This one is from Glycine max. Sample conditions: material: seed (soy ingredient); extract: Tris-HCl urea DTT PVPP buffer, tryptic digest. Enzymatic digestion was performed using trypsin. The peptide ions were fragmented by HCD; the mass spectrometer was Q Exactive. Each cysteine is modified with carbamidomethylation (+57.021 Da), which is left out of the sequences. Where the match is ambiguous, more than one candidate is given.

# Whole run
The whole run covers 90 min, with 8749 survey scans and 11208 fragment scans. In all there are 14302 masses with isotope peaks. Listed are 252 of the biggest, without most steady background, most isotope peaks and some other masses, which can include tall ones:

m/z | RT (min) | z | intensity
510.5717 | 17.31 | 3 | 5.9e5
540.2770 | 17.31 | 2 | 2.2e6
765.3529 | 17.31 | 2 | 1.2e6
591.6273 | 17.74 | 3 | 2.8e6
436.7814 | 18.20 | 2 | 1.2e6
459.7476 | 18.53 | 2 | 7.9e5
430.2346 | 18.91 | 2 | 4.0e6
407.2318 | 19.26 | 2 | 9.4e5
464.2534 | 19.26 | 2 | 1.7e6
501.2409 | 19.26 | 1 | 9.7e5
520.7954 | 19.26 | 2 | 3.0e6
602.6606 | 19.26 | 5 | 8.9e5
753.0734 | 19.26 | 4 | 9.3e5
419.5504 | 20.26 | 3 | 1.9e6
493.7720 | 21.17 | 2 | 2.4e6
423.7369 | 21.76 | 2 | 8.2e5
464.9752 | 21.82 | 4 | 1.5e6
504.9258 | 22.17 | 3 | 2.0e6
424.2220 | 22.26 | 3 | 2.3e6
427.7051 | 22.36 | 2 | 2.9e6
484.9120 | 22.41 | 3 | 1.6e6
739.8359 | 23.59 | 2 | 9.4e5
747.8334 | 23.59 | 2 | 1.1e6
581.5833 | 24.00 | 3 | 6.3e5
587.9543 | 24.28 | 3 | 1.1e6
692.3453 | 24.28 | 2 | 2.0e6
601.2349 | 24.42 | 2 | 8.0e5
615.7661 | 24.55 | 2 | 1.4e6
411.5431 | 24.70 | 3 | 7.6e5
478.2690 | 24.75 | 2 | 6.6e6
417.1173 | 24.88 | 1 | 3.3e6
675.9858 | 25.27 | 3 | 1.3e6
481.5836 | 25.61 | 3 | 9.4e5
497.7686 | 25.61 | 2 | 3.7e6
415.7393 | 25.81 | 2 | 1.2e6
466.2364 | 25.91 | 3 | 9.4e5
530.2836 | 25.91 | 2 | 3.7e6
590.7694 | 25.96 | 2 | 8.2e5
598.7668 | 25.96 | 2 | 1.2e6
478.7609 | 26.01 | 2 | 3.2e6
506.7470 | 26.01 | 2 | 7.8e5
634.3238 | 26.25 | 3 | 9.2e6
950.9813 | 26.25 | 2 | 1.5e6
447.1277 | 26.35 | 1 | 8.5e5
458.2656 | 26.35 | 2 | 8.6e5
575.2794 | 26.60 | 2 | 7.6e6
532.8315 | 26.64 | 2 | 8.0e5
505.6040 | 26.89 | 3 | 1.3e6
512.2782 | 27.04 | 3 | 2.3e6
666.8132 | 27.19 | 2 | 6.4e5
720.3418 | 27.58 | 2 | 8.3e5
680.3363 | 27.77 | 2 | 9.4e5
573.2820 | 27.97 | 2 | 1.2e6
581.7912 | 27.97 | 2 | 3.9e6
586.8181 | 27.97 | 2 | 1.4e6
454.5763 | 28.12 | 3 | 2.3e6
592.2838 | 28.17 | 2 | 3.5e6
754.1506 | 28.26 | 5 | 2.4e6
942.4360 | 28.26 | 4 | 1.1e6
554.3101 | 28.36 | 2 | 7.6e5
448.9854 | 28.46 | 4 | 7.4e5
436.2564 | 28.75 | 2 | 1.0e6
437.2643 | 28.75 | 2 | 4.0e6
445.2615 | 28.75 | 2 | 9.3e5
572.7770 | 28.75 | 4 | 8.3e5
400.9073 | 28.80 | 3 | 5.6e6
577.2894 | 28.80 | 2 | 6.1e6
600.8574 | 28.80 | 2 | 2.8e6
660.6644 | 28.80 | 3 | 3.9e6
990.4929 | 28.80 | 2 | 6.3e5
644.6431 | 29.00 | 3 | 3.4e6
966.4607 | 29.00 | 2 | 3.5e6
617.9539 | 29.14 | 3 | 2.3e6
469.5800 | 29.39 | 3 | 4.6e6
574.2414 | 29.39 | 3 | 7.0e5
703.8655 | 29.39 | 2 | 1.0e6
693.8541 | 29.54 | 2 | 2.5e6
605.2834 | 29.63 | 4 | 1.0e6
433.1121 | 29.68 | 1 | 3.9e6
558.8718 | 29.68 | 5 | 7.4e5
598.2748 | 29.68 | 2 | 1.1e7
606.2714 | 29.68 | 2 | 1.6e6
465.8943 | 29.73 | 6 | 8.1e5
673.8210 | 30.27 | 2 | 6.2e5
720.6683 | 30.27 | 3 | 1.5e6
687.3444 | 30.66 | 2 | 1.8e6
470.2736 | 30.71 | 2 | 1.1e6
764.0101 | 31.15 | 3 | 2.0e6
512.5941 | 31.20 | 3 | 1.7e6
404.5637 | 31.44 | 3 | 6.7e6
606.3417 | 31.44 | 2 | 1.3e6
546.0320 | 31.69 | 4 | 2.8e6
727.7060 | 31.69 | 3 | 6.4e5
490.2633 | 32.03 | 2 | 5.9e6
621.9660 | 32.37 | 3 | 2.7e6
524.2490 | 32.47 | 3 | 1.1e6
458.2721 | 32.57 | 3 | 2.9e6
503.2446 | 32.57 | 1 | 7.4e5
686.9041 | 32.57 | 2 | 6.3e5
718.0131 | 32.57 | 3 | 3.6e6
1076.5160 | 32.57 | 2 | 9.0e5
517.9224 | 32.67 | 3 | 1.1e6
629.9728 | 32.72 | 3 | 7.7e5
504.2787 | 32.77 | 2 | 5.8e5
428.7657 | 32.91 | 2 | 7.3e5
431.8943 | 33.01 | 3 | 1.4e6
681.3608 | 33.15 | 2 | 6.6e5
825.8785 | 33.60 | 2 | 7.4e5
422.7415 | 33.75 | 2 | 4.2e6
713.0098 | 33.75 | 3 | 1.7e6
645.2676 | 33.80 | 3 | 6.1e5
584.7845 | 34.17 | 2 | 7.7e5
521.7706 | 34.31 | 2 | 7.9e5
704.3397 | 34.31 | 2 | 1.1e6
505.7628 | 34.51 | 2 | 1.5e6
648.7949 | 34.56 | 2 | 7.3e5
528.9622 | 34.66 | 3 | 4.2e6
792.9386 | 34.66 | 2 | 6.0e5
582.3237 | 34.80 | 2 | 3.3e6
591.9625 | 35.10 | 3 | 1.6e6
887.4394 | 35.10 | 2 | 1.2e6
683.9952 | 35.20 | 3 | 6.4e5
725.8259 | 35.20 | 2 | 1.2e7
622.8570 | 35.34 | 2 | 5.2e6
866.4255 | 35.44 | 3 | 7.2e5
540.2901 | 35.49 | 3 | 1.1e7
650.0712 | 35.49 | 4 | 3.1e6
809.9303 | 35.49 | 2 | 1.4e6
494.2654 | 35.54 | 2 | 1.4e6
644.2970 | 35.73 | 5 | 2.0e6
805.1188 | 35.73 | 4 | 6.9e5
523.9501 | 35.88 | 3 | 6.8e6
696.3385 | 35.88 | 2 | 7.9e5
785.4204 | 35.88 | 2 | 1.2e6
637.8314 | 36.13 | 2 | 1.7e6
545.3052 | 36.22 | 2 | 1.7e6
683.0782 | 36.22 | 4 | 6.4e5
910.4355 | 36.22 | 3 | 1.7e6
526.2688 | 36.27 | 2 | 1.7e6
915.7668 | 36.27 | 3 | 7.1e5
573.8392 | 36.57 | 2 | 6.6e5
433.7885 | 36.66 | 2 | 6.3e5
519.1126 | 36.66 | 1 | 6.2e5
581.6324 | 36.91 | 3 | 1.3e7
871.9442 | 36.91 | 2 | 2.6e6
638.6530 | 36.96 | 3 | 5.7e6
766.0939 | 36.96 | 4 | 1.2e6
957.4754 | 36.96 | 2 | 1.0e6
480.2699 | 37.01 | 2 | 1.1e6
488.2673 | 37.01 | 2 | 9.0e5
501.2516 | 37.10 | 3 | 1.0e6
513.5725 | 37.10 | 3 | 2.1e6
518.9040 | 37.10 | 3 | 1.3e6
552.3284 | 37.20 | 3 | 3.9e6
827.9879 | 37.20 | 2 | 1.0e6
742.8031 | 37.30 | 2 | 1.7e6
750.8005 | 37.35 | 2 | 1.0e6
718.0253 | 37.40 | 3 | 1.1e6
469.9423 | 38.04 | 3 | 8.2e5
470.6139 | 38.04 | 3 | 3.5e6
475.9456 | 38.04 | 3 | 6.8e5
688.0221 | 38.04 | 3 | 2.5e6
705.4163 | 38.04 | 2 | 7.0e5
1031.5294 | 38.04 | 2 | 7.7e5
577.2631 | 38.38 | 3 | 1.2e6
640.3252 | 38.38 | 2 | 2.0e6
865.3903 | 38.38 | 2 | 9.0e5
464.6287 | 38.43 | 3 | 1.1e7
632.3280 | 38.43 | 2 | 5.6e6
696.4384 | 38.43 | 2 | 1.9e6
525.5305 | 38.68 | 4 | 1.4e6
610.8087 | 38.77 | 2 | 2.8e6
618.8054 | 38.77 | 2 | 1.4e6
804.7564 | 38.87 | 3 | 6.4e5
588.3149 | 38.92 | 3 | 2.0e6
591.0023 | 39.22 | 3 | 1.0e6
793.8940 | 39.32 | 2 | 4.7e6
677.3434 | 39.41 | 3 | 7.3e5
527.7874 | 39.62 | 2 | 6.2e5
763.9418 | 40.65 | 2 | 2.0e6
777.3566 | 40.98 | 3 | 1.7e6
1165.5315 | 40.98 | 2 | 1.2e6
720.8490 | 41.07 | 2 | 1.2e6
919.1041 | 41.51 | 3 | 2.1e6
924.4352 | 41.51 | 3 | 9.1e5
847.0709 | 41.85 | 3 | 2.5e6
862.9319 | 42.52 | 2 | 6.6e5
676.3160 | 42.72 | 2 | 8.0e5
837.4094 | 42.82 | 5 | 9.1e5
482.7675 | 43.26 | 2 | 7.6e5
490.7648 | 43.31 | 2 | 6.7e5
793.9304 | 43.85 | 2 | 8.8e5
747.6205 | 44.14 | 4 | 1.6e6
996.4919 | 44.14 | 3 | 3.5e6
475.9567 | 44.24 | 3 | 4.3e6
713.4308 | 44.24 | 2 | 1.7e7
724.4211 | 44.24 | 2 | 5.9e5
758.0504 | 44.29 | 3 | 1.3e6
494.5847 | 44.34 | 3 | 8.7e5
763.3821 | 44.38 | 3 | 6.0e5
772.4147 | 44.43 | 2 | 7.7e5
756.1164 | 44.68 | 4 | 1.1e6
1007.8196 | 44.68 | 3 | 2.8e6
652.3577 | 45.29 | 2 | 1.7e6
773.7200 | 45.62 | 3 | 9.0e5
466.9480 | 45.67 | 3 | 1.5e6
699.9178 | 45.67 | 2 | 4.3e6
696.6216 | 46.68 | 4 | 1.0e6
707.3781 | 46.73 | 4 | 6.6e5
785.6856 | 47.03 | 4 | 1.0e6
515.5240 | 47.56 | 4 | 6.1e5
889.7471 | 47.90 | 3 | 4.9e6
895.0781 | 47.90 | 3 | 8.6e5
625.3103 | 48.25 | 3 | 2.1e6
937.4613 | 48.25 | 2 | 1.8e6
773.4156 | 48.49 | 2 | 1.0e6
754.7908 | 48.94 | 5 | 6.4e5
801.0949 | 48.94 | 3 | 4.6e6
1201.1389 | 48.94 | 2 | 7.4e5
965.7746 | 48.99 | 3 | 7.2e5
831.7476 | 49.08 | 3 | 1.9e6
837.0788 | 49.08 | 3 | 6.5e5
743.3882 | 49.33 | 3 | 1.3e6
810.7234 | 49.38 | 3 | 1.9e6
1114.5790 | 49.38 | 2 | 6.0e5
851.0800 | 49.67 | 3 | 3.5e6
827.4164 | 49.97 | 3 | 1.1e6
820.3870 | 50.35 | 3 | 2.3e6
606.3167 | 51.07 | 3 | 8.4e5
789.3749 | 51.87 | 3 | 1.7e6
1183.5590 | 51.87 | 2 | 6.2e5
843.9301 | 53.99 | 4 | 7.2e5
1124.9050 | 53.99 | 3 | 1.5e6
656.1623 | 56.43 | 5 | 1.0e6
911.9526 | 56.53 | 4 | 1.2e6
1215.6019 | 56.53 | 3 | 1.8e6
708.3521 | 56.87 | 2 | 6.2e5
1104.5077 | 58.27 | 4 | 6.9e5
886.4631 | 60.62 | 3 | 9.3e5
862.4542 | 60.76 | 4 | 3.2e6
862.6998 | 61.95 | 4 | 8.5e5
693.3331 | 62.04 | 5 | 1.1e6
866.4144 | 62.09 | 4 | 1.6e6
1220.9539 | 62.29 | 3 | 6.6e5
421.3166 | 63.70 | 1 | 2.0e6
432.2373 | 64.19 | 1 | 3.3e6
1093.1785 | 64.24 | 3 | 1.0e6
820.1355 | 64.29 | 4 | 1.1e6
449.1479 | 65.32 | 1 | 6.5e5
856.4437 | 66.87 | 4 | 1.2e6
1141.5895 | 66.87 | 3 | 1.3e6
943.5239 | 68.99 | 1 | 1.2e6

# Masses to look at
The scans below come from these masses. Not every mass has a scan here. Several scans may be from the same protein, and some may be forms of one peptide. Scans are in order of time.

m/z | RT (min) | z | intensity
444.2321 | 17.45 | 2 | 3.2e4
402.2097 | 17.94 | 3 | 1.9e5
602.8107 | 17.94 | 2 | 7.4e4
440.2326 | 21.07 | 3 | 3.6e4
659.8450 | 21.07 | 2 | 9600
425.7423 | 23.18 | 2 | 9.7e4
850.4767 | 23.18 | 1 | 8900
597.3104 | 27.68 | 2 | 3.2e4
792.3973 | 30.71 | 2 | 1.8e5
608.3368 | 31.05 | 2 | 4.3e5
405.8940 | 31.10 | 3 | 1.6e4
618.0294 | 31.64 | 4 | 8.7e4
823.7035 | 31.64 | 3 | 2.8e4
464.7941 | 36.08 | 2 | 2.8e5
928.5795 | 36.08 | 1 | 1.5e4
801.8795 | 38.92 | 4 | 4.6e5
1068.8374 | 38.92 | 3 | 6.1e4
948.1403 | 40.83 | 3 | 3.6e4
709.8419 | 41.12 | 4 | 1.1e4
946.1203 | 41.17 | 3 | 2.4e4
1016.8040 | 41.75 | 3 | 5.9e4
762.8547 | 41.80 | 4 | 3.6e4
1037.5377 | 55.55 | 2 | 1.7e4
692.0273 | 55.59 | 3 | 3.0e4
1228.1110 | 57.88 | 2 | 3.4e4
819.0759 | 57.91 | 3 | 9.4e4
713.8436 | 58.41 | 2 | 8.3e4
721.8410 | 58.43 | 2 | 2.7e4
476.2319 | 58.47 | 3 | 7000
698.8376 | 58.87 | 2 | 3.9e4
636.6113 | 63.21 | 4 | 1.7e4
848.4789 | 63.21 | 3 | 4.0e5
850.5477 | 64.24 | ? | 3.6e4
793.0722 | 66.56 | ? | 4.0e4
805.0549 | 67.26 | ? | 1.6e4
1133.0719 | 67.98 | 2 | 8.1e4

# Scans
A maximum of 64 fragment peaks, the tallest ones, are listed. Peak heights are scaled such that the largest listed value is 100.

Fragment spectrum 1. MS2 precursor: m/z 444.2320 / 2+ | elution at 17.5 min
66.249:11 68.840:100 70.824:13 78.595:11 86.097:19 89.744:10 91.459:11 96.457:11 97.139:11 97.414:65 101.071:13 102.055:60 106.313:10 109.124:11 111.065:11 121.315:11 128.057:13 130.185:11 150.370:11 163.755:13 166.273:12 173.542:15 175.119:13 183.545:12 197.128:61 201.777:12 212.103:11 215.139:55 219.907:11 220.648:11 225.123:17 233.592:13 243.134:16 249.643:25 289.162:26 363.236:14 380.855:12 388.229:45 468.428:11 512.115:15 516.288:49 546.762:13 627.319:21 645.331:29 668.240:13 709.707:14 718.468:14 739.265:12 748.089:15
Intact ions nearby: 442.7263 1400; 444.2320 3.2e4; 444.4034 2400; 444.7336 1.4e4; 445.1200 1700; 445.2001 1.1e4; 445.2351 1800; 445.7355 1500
Labelled peaks: [(175.119, "y1+ +R"), (289.162, "y2+ +N"), (388.229, "y3+ +V"), (516.288, "y4+ +Q"), (645.331, "y5+ +E"), (243.134, "b2+ +EL"), (627.319, "y5-H2O+"), (225.123, "b2-H2O+"), (102.055, "a1+"), (215.139, "a2+"), (86.097, "immonium L/I"), (101.071, "immonium Q")]
Match: ELEQVNR, almost certain
Protein: Late embryongenesis abundant protein (MP2, Q39871)

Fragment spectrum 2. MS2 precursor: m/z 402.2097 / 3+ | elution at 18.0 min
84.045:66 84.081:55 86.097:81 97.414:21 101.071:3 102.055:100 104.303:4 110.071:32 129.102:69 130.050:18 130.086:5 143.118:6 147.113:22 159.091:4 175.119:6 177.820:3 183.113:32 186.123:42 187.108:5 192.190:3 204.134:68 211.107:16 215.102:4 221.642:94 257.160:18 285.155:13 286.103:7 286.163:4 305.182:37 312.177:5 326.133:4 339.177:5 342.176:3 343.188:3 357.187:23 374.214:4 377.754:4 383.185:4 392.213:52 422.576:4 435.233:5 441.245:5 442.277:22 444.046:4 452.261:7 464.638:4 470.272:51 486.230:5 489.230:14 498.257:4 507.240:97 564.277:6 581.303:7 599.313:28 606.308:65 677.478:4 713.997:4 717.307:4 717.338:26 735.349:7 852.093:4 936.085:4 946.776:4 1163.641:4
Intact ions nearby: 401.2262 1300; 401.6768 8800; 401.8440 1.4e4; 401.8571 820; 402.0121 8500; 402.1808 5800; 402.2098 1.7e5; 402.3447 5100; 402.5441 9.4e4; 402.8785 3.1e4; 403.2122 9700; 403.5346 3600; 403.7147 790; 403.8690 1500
Labelled peaks: [(147.113, "y1+ +K"), (204.134, "y2+ +G"), (305.182, "y3+ +T"), (392.213, "y4+ +S"), (507.240, "y5+ +D"), (606.308, "y6+ +V"), (735.349, "y7+ +E"), (186.123, "b2+ +GK"), (357.187, "b5+ +GGG"), (470.272, "b6+ +I"), (599.313, "b7+ +E"), (129.102, "y1-H2O+"), (130.086, "y1-NH3+"), (187.108, "y2-NH3+"), (489.230, "y5-H2O+"), (717.338, "y7-H2O+"), (339.177, "b5-H2O+"), (452.261, "b6-H2O+"), (581.303, "b7-H2O+"), (442.277, "a6+"), (215.102, "int VD"), (285.155, "int GGGI"), (84.045, "immonium E-H2O"), (84.081, "immonium K-NH3"), (86.097, "immonium L/I"), (102.055, "immonium E")]
Match: GKGGGIEVDSTGK, almost certain
Protein: Kunitz-type trypsin inhibitor KTI1 (KTI1, P25272)

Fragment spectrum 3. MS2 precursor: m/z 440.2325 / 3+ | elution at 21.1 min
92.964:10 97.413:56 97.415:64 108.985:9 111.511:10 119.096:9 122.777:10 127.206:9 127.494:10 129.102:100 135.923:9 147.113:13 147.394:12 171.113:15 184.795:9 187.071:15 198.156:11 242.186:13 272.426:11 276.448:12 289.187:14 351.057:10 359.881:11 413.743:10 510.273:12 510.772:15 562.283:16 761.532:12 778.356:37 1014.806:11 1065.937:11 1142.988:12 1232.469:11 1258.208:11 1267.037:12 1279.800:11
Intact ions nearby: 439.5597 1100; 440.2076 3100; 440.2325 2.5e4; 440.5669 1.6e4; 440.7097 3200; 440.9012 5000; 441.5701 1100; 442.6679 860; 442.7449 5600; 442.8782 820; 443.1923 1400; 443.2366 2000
Labelled peaks: [(147.113, "y1+ +K"), (289.187, "y3+ +AA"), (562.283, "y6+ +ASD"), (778.356, "y8+ +DT"), (510.273, "y10++ +LK"), (171.113, "b2+ +LG"), (129.102, "y1-H2O+"), (510.772, "y10++ M+1")]
Match: LGELKDTASDAAK, almost certain
Protein: Late embryongenesis abundant protein (MP2, Q39871)

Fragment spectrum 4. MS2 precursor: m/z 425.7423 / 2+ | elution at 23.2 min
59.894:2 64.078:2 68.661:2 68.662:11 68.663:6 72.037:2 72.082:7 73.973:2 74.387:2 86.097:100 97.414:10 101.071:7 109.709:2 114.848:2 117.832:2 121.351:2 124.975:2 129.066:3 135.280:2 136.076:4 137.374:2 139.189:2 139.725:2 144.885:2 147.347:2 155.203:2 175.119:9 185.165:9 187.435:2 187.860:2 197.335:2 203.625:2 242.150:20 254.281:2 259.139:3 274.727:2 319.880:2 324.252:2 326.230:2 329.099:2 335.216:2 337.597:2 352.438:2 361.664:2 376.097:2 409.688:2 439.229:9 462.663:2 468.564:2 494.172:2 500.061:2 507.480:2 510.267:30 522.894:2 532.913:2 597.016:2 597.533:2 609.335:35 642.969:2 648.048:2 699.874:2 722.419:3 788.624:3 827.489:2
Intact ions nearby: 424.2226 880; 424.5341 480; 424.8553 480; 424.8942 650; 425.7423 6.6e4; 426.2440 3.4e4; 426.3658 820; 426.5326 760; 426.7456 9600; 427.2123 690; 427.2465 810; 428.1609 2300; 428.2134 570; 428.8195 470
Labelled peaks: [(175.119, "y1+ +R"), (439.229, "y3+ +YT"), (510.267, "y4+ +A"), (609.335, "y5+ +V"), (722.419, "y6+ +I"), (129.066, "b2+ +GA"), (242.150, "b3+ +I"), (259.139, "y2-NH3+"), (101.071, "a2+"), (72.082, "immonium V"), (86.097, "immonium L/I"), (136.076, "immonium Y")]
Match: GAIVAYTR, almost certain
Protein: Seed maturation protein PM34 (PM34, A0A0R4J681)

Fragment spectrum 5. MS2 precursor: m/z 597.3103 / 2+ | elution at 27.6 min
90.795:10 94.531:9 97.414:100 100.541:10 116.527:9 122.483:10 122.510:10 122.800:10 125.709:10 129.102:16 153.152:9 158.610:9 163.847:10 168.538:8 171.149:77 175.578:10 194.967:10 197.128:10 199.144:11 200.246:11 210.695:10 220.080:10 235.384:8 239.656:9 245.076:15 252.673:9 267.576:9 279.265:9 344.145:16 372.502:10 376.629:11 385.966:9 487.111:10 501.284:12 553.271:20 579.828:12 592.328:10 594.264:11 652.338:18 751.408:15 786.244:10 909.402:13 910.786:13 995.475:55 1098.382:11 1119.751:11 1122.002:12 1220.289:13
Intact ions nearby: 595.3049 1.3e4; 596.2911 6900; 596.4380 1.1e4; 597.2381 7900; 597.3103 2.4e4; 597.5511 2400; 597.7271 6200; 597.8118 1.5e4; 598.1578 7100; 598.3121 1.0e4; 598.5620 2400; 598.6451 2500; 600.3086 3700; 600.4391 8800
Labelled peaks: [(553.271, "y5+"), (652.338, "y6+ +V"), (751.408, "y7+ +V"), (995.475, "y9+ +DE"), (199.144, "b2+ +VV"), (171.149, "a2+"), (344.145, "int VDE")]
Match: VVDEVVSAYGR, highly likely
Protein: Seed maturation protein PM34 (PM34, A0A0R4J681)

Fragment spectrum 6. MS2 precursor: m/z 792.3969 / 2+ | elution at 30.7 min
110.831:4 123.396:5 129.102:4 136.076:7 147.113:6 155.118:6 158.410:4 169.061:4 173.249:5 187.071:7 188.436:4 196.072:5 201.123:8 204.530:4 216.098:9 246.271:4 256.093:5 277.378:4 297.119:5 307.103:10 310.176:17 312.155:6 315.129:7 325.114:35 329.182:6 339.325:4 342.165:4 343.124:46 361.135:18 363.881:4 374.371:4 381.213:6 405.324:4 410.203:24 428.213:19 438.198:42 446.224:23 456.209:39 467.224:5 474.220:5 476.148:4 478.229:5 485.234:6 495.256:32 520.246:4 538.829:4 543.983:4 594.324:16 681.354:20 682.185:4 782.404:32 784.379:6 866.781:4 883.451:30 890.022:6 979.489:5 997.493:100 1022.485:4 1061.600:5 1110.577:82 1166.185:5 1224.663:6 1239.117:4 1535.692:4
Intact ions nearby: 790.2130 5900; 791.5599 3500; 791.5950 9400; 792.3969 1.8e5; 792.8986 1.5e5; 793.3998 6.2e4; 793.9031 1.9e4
Labelled peaks: [(147.113, "y1+ +K"), (310.176, "y2+ +Y"), (381.213, "y3+ +A"), (495.256, "y4+ +N"), (594.324, "y5+ +V"), (681.354, "y6+ +S"), (782.404, "y7+ +T"), (883.451, "y8+ +T"), (997.493, "y9+ +N"), (1110.577, "y10+ +I"), (187.071, "b2+ +EG"), (361.135, "b4+ +SS"), (474.220, "b5+ +I"), (129.102, "y1-H2O+"), (478.229, "y4-NH3+"), (979.489, "y9-H2O+"), (169.061, "b2-H2O+"), (256.093, "b3-H2O+"), (343.124, "b4-H2O+"), (456.209, "b5-H2O+"), (784.379, "b8-H2O+"), (446.224, "a5+"), (201.123, "int SI"), (216.098, "int NT"), (329.182, "int INT"), (136.076, "immonium Y")]
Match: EGSSIINTTSVNAYK, almost certain
Protein: Seed maturation protein PM34 (PM34, A0A0R4J681)

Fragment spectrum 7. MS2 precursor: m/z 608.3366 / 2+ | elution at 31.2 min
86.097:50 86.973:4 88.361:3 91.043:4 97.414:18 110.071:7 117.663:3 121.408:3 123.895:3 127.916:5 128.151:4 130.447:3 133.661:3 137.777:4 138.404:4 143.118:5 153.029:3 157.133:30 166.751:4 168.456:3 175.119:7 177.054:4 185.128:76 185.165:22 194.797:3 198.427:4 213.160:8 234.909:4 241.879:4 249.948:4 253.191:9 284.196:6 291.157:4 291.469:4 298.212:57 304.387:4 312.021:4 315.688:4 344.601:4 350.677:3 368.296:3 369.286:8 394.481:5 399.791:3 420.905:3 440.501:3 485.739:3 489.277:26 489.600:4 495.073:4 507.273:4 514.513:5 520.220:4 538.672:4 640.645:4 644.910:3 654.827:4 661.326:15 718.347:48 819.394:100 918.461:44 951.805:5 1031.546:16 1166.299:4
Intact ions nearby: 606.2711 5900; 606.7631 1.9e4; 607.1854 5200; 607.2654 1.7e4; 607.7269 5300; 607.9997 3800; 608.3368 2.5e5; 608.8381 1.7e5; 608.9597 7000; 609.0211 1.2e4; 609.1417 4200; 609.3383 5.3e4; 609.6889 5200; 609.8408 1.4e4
Labelled peaks: [(175.119, "y1+ +R"), (489.277, "y5+"), (661.326, "y7+ +GD"), (718.347, "y8+ +G"), (819.394, "y9+ +T"), (918.461, "y10+ +V"), (1031.546, "y11+ +L"), (185.128, "b2+ +IA"), (298.212, "b3+ +L"), (507.273, "y11-H2O++"), (157.133, "a2+"), (185.165, "int LV-CO"), (213.160, "int LV"), (284.196, "int ALV"), (86.097, "immonium L/I")]
Match: IALVTGGDSGIGR, almost certain
Protein: Seed maturation protein PM34 (PM34, A0A0R4J681)

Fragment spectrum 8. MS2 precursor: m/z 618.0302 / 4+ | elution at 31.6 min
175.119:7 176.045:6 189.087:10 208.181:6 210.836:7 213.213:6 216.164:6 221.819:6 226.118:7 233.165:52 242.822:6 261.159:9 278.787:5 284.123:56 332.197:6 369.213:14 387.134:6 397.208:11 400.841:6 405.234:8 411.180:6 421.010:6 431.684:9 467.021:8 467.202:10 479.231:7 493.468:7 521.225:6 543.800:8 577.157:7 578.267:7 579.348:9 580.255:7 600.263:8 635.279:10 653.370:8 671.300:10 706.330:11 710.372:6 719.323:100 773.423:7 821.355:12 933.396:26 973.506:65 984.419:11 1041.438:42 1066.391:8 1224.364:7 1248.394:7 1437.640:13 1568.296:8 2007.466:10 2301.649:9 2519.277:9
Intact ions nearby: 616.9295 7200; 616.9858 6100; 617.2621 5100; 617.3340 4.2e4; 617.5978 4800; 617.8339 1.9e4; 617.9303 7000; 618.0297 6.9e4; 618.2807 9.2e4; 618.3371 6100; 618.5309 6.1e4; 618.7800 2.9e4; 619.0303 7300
Labelled peaks: [(175.119, "y1+ +R"), (706.330, "y5+"), (821.355, "y6+ +D"), (411.180, "y6++"), (984.419, "y7+ +Y"), (1041.438, "y8+ +G"), (521.225, "y8++"), (635.279, "y10++ +DL"), (1437.640, "y12+ +PA"), (719.323, "y12++"), (189.087, "b2+ +TS"), (431.684, "b8++"), (933.396, "b9+ +A"), (467.202, "b9++"), (600.263, "b6-H2O+"), (284.123, "int PAD"), (397.208, "int PADL")]
Match: TSDAKDPM[Oxidation]AVPADLGYDENCKR, highly likely
Protein: a variant or close relative of Seed maturation protein PM34 (PM34, A0A0R4J681)

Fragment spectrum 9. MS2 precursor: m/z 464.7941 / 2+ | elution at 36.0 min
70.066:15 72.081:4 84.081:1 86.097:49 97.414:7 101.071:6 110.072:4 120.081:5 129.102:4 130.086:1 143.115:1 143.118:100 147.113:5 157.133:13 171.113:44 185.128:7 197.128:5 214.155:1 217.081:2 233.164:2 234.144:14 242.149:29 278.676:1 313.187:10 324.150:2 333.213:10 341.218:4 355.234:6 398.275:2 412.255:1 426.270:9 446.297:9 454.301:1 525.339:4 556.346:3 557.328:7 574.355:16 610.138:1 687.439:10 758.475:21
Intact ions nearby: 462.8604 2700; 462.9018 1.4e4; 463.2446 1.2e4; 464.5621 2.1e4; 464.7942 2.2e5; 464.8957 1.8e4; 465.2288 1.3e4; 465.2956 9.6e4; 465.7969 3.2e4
Labelled peaks: [(147.113, "y1+ +K"), (234.144, "y2+ +S"), (333.213, "y3+ +V"), (446.297, "y4+ +L"), (574.355, "y5+ +Q"), (687.439, "y6+ +L"), (758.475, "y7+ +A"), (171.113, "b2+ +GL"), (242.149, "b3+ +A"), (355.234, "b4+ +L"), (129.102, "y1-H2O+"), (130.086, "y1-NH3+"), (556.346, "y5-H2O+"), (557.328, "y5-NH3+"), (278.676, "y5-H2O++"), (143.118, "a2+"), (214.155, "a3+"), (157.133, "int LA-CO"), (185.128, "int LA"), (313.187, "int ALQ"), (341.218, "int QLV"), (426.270, "int LALQ"), (454.301, "int LQLV"), (72.081, "immonium V"), (84.081, "immonium K-NH3"), (86.097, "immonium L/I"), (101.071, "immonium Q")]
Match: GLALQLVSK, almost certain
Protein: Seed maturation protein PM34 (PM34, A0A0R4J681)

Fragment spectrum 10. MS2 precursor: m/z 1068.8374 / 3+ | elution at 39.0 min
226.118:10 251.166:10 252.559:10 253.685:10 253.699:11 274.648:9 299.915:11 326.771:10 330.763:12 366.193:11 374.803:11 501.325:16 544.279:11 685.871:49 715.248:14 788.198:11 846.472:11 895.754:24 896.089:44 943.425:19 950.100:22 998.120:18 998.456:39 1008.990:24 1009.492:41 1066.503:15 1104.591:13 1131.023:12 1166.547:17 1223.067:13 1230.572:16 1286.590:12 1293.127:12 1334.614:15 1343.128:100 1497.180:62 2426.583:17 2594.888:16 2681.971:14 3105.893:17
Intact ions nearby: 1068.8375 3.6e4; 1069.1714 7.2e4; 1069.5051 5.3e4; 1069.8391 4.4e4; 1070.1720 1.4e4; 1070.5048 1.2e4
Labelled peaks: [(501.325, "y4+"), (251.166, "y4++"), (366.193, "y6++ +DD"), (544.279, "y9++ +QID"), (685.871, "y12++ +IGI"), (1008.990, "y17++"), (1066.503, "y18++ +D"), (1131.023, "y19++ +E"), (1166.547, "y20++ +A"), (1230.572, "y21++ +Q"), (1343.128, "y23++ +PQ"), (998.120, "y25+++ +FC"), (1334.614, "y23-NH3++"), (998.456, "y25+++ M+1"), (1009.492, "y17++ M+1")]
Match: LVFCPQQAEDNKCEDIGIQIDDDGIRR, highly likely
Protein: Kunitz-type trypsin inhibitor KTI1 (KTI1, P25272)

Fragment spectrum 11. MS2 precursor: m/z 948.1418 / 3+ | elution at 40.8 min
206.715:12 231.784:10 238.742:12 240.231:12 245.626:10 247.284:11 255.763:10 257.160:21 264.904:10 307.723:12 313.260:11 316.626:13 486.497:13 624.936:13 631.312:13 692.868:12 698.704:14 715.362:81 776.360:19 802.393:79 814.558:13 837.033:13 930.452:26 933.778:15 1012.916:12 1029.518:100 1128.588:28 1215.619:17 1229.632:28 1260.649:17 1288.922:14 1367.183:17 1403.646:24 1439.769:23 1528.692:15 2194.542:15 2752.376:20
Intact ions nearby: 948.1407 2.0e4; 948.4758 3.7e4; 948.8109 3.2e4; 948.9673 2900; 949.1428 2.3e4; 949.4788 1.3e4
Labelled peaks: [(715.362, "y6+"), (802.393, "y7+ +S"), (930.452, "y8+ +Q"), (1029.518, "y9+ +V"), (1128.588, "y10+ +V"), (1229.632, "y11+ +T"), (1439.769, "y13+ +PL"), (1403.646, "b14+")]
Match: GGGIEVDSTGKEICPLTVVQSPNELDK, highly likely
Protein: Kunitz-type trypsin inhibitor KTI1 (KTI1, P25272)

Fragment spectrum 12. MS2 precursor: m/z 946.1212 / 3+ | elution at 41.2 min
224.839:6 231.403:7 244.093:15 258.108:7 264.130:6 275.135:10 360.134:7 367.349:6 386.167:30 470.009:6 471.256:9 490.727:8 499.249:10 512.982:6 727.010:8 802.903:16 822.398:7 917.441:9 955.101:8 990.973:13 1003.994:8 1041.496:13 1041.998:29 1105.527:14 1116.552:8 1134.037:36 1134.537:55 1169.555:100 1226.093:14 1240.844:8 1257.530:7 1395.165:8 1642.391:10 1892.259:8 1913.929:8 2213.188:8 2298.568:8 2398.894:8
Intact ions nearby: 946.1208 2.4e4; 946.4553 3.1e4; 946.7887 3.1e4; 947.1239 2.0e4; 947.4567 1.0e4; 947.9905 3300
Labelled peaks: [(802.903, "y14++"), (917.441, "y16++ +ND"), (990.973, "y17++ +F"), (1041.496, "y18++ +T"), (1105.527, "y19++ +Q"), (1134.037, "y20++ +G"), (1169.555, "y21++ +A"), (1226.093, "y22++ +I"), (258.108, "b3+ +AAD"), (386.167, "b4+ +Q"), (499.249, "b5+ +I"), (471.256, "a5+"), (244.093, "int DQ"), (1041.998, "y18++ M+1"), (1134.537, "y20++ M+1")]
Match: AADQIAGQTFNDVGRFDEEGVVNVER, highly likely
Protein: Late embryongenesis abundant protein (MP2, Q39871)

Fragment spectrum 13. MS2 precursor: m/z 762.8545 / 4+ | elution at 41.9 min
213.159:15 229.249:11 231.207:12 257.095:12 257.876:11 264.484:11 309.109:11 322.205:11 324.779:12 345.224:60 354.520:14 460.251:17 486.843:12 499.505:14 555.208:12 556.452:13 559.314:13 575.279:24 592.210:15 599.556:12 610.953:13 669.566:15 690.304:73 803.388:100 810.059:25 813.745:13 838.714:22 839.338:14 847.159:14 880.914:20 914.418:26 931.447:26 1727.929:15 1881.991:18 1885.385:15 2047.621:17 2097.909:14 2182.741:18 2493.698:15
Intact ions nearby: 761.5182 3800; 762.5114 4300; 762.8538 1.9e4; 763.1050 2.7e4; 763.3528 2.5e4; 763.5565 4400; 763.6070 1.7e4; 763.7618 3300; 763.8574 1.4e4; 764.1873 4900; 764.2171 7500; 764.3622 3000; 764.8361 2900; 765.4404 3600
Labelled peaks: [(345.224, "y3+ +GIR"), (460.251, "y4+ +D"), (575.279, "y5+ +D"), (690.304, "y6+ +D"), (803.388, "y7+ +I"), (931.447, "y8+ +Q"), (213.159, "b2+ +LV"), (914.418, "y8-NH3+")]
Match: LVFCPQQAEDNKCEDIGIQIDDDGIR, highly likely
Protein: Kunitz-type trypsin inhibitor KTI1 (KTI1, P25272)

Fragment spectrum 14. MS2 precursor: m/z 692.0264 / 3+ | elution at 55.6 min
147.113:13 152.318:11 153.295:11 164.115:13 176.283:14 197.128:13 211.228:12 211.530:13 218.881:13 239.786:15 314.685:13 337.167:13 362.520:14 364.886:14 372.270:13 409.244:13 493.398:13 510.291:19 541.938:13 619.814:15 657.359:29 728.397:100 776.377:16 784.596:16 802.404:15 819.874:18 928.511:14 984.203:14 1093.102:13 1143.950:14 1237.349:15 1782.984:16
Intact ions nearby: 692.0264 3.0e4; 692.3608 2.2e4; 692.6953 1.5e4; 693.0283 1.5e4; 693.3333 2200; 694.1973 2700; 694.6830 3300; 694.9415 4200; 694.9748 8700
Labelled peaks: [(147.113, "y1+ +K"), (409.244, "y3+ +YV"), (510.291, "y4+ +T"), (657.359, "y5+ +F"), (728.397, "y6+ +A"), (928.511, "y8+ +TV"), (776.377, "b7+")]
Match: AVCNLFALEGATVAFTYVK, highly likely
Protein: Seed maturation protein PM34 (PM34, A0A0R4J681)

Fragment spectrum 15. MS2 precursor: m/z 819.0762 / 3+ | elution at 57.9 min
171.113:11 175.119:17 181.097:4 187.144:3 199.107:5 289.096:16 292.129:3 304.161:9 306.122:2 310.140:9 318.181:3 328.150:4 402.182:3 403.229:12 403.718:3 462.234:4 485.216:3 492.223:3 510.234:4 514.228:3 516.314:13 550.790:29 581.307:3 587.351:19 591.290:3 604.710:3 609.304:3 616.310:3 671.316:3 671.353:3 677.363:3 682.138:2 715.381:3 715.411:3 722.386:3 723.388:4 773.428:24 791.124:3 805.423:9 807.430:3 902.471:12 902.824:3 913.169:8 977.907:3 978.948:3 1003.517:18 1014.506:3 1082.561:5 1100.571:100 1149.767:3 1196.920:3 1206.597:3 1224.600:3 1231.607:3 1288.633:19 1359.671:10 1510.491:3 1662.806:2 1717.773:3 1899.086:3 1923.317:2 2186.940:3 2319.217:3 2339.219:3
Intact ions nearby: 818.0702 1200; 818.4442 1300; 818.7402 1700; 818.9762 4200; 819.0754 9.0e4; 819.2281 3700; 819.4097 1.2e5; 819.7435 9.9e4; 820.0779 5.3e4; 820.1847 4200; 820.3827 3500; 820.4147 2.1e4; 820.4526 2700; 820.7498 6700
Labelled peaks: [(175.119, "y1+ +R"), (304.161, "y2+ +E"), (403.229, "y3+ +V"), (516.314, "y4+ +I"), (587.351, "y5+ +A"), (773.428, "y6+ +W"), (902.471, "y7+ +E"), (1003.517, "y8+ +T"), (1100.571, "y9+ +P"), (550.790, "y9++"), (1231.607, "y10+ +M"), (616.310, "y10++"), (1288.633, "y11+ +G"), (1359.671, "y12+ +A"), (292.129, "b3+ +FGS"), (510.234, "b5+ +FA"), (609.304, "b6+ +V"), (722.386, "b7+ +I"), (1224.600, "b12+"), (492.223, "b5-H2O+"), (591.290, "b6-H2O+"), (805.423, "b8-H2O+"), (1206.597, "b12-H2O+"), (581.307, "a6+"), (171.113, "int AV"), (181.097, "int PT-H2O"), (199.107, "int PT"), (289.096, "int CAG"), (310.140, "int PTE-H2O"), (318.181, "int FAV"), (328.150, "int PTE"), (402.182, "int LCAG"), (514.228, "int PTEW")]
Match: FGSFAVITLCAGMPTEWAIVER, almost certain
Protein: Kunitz-type trypsin inhibitor KTI1 (KTI1, P25272)

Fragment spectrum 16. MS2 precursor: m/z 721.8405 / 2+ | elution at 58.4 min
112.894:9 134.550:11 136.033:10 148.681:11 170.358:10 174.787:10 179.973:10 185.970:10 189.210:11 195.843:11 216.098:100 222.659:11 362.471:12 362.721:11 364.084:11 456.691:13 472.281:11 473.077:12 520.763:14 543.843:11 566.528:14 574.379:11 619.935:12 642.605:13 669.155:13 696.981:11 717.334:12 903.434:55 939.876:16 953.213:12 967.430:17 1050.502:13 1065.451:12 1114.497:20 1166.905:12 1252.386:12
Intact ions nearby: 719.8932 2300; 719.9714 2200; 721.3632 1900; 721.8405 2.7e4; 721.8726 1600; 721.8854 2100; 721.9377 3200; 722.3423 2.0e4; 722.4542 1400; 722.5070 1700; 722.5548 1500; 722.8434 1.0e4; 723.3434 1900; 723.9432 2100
Labelled peaks: [(717.334, "y5+"), (967.430, "y7+ +SY"), (1114.497, "y8+ +F"), (216.098, "b2+ +TN"), (903.434, "y7-CH4SO+"), (1050.502, "y8-CH4SO+")]
Match: TNIFSYFFM[Oxidation]TR, highly likely
Protein: a variant or close relative of Seed maturation protein PM34 (PM34, A0A0R4J681)

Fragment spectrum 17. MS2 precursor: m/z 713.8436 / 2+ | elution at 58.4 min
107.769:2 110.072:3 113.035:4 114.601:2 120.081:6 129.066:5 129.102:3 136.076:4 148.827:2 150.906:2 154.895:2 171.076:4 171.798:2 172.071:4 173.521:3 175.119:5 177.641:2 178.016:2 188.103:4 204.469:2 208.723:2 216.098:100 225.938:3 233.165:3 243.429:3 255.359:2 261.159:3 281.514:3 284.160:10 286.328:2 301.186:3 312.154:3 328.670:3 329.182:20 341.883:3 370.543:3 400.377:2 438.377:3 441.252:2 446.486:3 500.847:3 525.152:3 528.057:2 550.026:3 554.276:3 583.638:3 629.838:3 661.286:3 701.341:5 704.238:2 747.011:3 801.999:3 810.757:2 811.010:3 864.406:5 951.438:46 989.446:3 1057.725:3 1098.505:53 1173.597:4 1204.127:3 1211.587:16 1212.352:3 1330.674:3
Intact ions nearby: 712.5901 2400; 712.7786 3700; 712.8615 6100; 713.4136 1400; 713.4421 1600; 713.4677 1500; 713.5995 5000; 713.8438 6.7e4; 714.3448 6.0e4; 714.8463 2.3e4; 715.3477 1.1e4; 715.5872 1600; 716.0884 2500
Against scan 16, this peptide measures about 15.99 Da lighter. Recurring here: that scan's b2+. Moved by the same mass: that scan's y5+ to 701.341, y7+ to 951.438, y8+ to 1098.505.
Labelled peaks: [(175.119, "y1+ +R"), (554.276, "y4+ +FMT"), (701.341, "y5+ +F"), (864.406, "y6+ +Y"), (951.438, "y7+ +S"), (1098.505, "y8+ +F"), (1211.587, "y9+ +I"), (216.098, "b2+ +TN"), (329.182, "b3+ +I"), (312.154, "b3-NH3+"), (188.103, "a2+"), (301.186, "a3+"), (233.165, "int IF-CO"), (261.159, "int IF"), (120.081, "immonium F"), (136.076, "immonium Y")]
Match: TNIFSYFFMTR, almost certain
Protein: a variant or close relative of Seed maturation protein PM34 (PM34, A0A0R4J681)

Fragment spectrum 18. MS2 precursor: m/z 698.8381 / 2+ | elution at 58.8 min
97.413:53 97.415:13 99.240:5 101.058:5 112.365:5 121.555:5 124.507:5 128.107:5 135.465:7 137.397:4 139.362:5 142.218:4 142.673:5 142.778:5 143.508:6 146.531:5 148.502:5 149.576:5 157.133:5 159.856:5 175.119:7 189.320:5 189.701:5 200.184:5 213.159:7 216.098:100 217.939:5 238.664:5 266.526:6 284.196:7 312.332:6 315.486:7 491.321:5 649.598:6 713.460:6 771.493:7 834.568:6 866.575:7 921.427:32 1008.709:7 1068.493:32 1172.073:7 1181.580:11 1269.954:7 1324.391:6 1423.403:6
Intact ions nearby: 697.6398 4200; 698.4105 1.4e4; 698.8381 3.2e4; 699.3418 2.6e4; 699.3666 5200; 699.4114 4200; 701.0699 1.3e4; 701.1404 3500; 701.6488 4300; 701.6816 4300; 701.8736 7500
Labelled peaks: [(175.119, "y1+ +R"), (921.427, "y7+"), (1068.493, "y8+ +F"), (1181.580, "y9+ +I"), (216.098, "b2+ +TN")]
Match: TNIFSYFFMAR, highly likely
Protein: Seed maturation protein PM34 (PM34, A0A0R4J681)

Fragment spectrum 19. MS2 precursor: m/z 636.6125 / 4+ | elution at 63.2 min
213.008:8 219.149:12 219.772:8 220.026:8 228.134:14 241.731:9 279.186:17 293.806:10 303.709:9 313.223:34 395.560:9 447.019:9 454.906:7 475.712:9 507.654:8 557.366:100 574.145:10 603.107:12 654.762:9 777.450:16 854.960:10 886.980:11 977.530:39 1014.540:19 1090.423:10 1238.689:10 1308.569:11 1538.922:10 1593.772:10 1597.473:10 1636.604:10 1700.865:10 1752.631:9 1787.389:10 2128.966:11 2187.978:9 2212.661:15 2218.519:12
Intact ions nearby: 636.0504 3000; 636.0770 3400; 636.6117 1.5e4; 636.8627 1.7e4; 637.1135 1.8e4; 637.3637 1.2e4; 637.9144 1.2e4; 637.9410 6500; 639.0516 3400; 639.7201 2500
Labelled peaks: [(557.366, "y5+"), (279.186, "y5++"), (777.450, "y7+ +GY"), (977.530, "y9+ +AE"), (228.134, "b3+ +GIG")]
Match: GIGLVFTSPLHALFIAEGYPLSIK, about even
Protein: a variant or close relative of Kunitz-type trypsin inhibitor KTI1 (KTI1, P25272), if the peptide is right

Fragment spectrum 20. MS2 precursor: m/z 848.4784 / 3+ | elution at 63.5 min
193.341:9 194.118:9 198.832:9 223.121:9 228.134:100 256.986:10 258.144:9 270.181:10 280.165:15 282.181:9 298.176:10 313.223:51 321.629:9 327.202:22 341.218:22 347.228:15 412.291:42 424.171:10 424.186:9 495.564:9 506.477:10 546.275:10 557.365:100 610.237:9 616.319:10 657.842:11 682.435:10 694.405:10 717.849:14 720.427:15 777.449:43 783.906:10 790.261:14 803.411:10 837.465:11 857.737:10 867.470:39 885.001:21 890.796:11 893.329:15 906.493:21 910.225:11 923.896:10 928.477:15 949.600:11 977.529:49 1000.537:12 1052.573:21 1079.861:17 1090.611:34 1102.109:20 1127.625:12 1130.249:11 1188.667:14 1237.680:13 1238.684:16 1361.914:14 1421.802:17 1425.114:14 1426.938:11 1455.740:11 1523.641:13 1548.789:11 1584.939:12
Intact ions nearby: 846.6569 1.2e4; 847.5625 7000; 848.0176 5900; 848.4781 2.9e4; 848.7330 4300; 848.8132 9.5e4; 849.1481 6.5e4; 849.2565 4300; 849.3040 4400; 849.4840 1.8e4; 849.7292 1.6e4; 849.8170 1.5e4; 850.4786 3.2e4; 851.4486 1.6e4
Labelled peaks: [(347.228, "y3+ +SIK"), (557.365, "y5+ +PL"), (720.427, "y6+ +Y"), (777.449, "y7+ +G"), (906.493, "y8+ +E"), (977.529, "y9+ +A"), (1090.611, "y10+ +I"), (1237.680, "y11+ +F"), (1421.802, "y13+ +AL"), (885.001, "y16++ +PLH"), (1052.573, "y19++ +FTS"), (1102.109, "y20++ +V"), (228.134, "b3+ +GIG"), (341.218, "b4+ +L"), (270.181, "y5-H2O++"), (313.223, "a4+"), (280.165, "int SPL-H2O"), (298.176, "int SPL"), (1238.684, "y11+ M+1")]
Match: GIGLVFTSPLHALFIAEGYPLSIK, almost certain
Protein: a variant or close relative of Kunitz-type trypsin inhibitor KTI1 (KTI1, P25272)

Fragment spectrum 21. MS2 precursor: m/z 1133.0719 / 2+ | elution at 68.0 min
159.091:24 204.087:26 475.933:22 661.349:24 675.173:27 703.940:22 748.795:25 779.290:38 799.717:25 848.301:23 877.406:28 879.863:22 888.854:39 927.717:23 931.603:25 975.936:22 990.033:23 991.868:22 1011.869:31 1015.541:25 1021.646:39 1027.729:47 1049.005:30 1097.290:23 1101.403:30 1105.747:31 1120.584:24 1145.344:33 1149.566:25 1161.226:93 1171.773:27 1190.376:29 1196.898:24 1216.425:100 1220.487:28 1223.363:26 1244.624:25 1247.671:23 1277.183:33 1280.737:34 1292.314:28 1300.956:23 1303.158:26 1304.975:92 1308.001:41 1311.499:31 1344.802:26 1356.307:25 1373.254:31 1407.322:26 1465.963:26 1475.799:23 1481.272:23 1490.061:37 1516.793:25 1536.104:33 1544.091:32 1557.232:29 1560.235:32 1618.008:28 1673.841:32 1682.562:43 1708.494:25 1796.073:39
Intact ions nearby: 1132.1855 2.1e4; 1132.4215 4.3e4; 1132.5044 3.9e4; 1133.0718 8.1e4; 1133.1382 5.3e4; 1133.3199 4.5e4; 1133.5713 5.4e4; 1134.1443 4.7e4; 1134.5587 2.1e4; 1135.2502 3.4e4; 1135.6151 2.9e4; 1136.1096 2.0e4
Labelled peaks: nothing assigned
Match: not identified

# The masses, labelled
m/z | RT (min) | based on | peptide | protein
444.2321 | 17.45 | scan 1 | ELEQVNR | MP2
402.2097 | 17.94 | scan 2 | GKGGGIEVDSTGK | KTI1
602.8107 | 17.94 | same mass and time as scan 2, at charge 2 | GKGGGIEVDSTGK | KTI1
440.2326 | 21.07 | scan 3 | LGELKDTASDAAK | MP2
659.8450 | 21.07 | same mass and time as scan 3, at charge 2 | LGELKDTASDAAK | MP2
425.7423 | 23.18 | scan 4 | GAIVAYTR | PM34
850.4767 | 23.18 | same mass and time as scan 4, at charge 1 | GAIVAYTR | PM34
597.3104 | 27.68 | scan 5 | VVDEVVSAYGR | PM34
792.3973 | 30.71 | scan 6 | EGSSIINTTSVNAYK | PM34
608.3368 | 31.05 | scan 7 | IALVTGGDSGIGR | PM34
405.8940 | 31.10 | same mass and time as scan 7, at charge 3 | IALVTGGDSGIGR | PM34
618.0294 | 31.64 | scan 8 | TSDAKDPM[Oxidation]AVPADLGYDENCKR | a variant or close relative of PM34
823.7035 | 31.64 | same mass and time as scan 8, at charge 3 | TSDAKDPM[Oxidation]AVPADLGYDENCKR | a variant or close relative of PM34
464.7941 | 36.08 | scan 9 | GLALQLVSK | PM34
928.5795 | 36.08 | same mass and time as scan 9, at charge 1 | GLALQLVSK | PM34
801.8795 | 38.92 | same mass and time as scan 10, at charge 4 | LVFCPQQAEDNKCEDIGIQIDDDGIRR | KTI1
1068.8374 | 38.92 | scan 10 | LVFCPQQAEDNKCEDIGIQIDDDGIRR | KTI1
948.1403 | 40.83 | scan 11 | GGGIEVDSTGKEICPLTVVQSPNELDK | KTI1
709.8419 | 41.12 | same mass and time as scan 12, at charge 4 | AADQIAGQTFNDVGRFDEEGVVNVER | MP2
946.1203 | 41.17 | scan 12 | AADQIAGQTFNDVGRFDEEGVVNVER | MP2
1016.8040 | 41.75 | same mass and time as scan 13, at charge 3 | LVFCPQQAEDNKCEDIGIQIDDDGIR | KTI1
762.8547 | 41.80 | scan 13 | LVFCPQQAEDNKCEDIGIQIDDDGIR | KTI1
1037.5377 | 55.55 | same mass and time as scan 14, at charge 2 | AVCNLFALEGATVAFTYVK | PM34
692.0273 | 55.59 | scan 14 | AVCNLFALEGATVAFTYVK | PM34
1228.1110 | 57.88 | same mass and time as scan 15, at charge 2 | FGSFAVITLCAGMPTEWAIVER | KTI1
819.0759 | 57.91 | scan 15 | FGSFAVITLCAGMPTEWAIVER | KTI1
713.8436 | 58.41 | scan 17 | TNIFSYFFMTR | a variant or close relative of PM34
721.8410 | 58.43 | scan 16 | TNIFSYFFM[Oxidation]TR | a variant or close relative of PM34
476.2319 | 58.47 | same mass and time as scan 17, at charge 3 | TNIFSYFFMTR | a variant or close relative of PM34
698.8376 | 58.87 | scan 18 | TNIFSYFFMAR | PM34
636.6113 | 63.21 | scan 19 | GIGLVFTSPLHALFIAEGYPLSIK (uncertain) | a variant or close relative of KTI1, if the peptide is right
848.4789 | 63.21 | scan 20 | GIGLVFTSPLHALFIAEGYPLSIK | a variant or close relative of KTI1
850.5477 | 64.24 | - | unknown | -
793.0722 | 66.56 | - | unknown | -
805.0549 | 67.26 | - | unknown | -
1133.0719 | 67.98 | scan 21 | unknown | -

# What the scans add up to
- Scans 1, 3 and 12: 3 peptides of Late embryongenesis abundant protein (MP2, Q39871). These scans cover residues 20-26, 264-276 and 435-460 of its 463 residues.
- Scans 2, 10, 11, 13, 15 and 20: 6 peptides of Kunitz-type trypsin inhibitor KTI1 (KTI1, P25272) or of its close relatives. Scan 19 may belong here too.
- Scans 4, 5, 6, 7, 8, 9, 14, 16, 17 and 18: 9 peptides of Seed maturation protein PM34 (PM34, A0A0R4J681) or of its close relatives.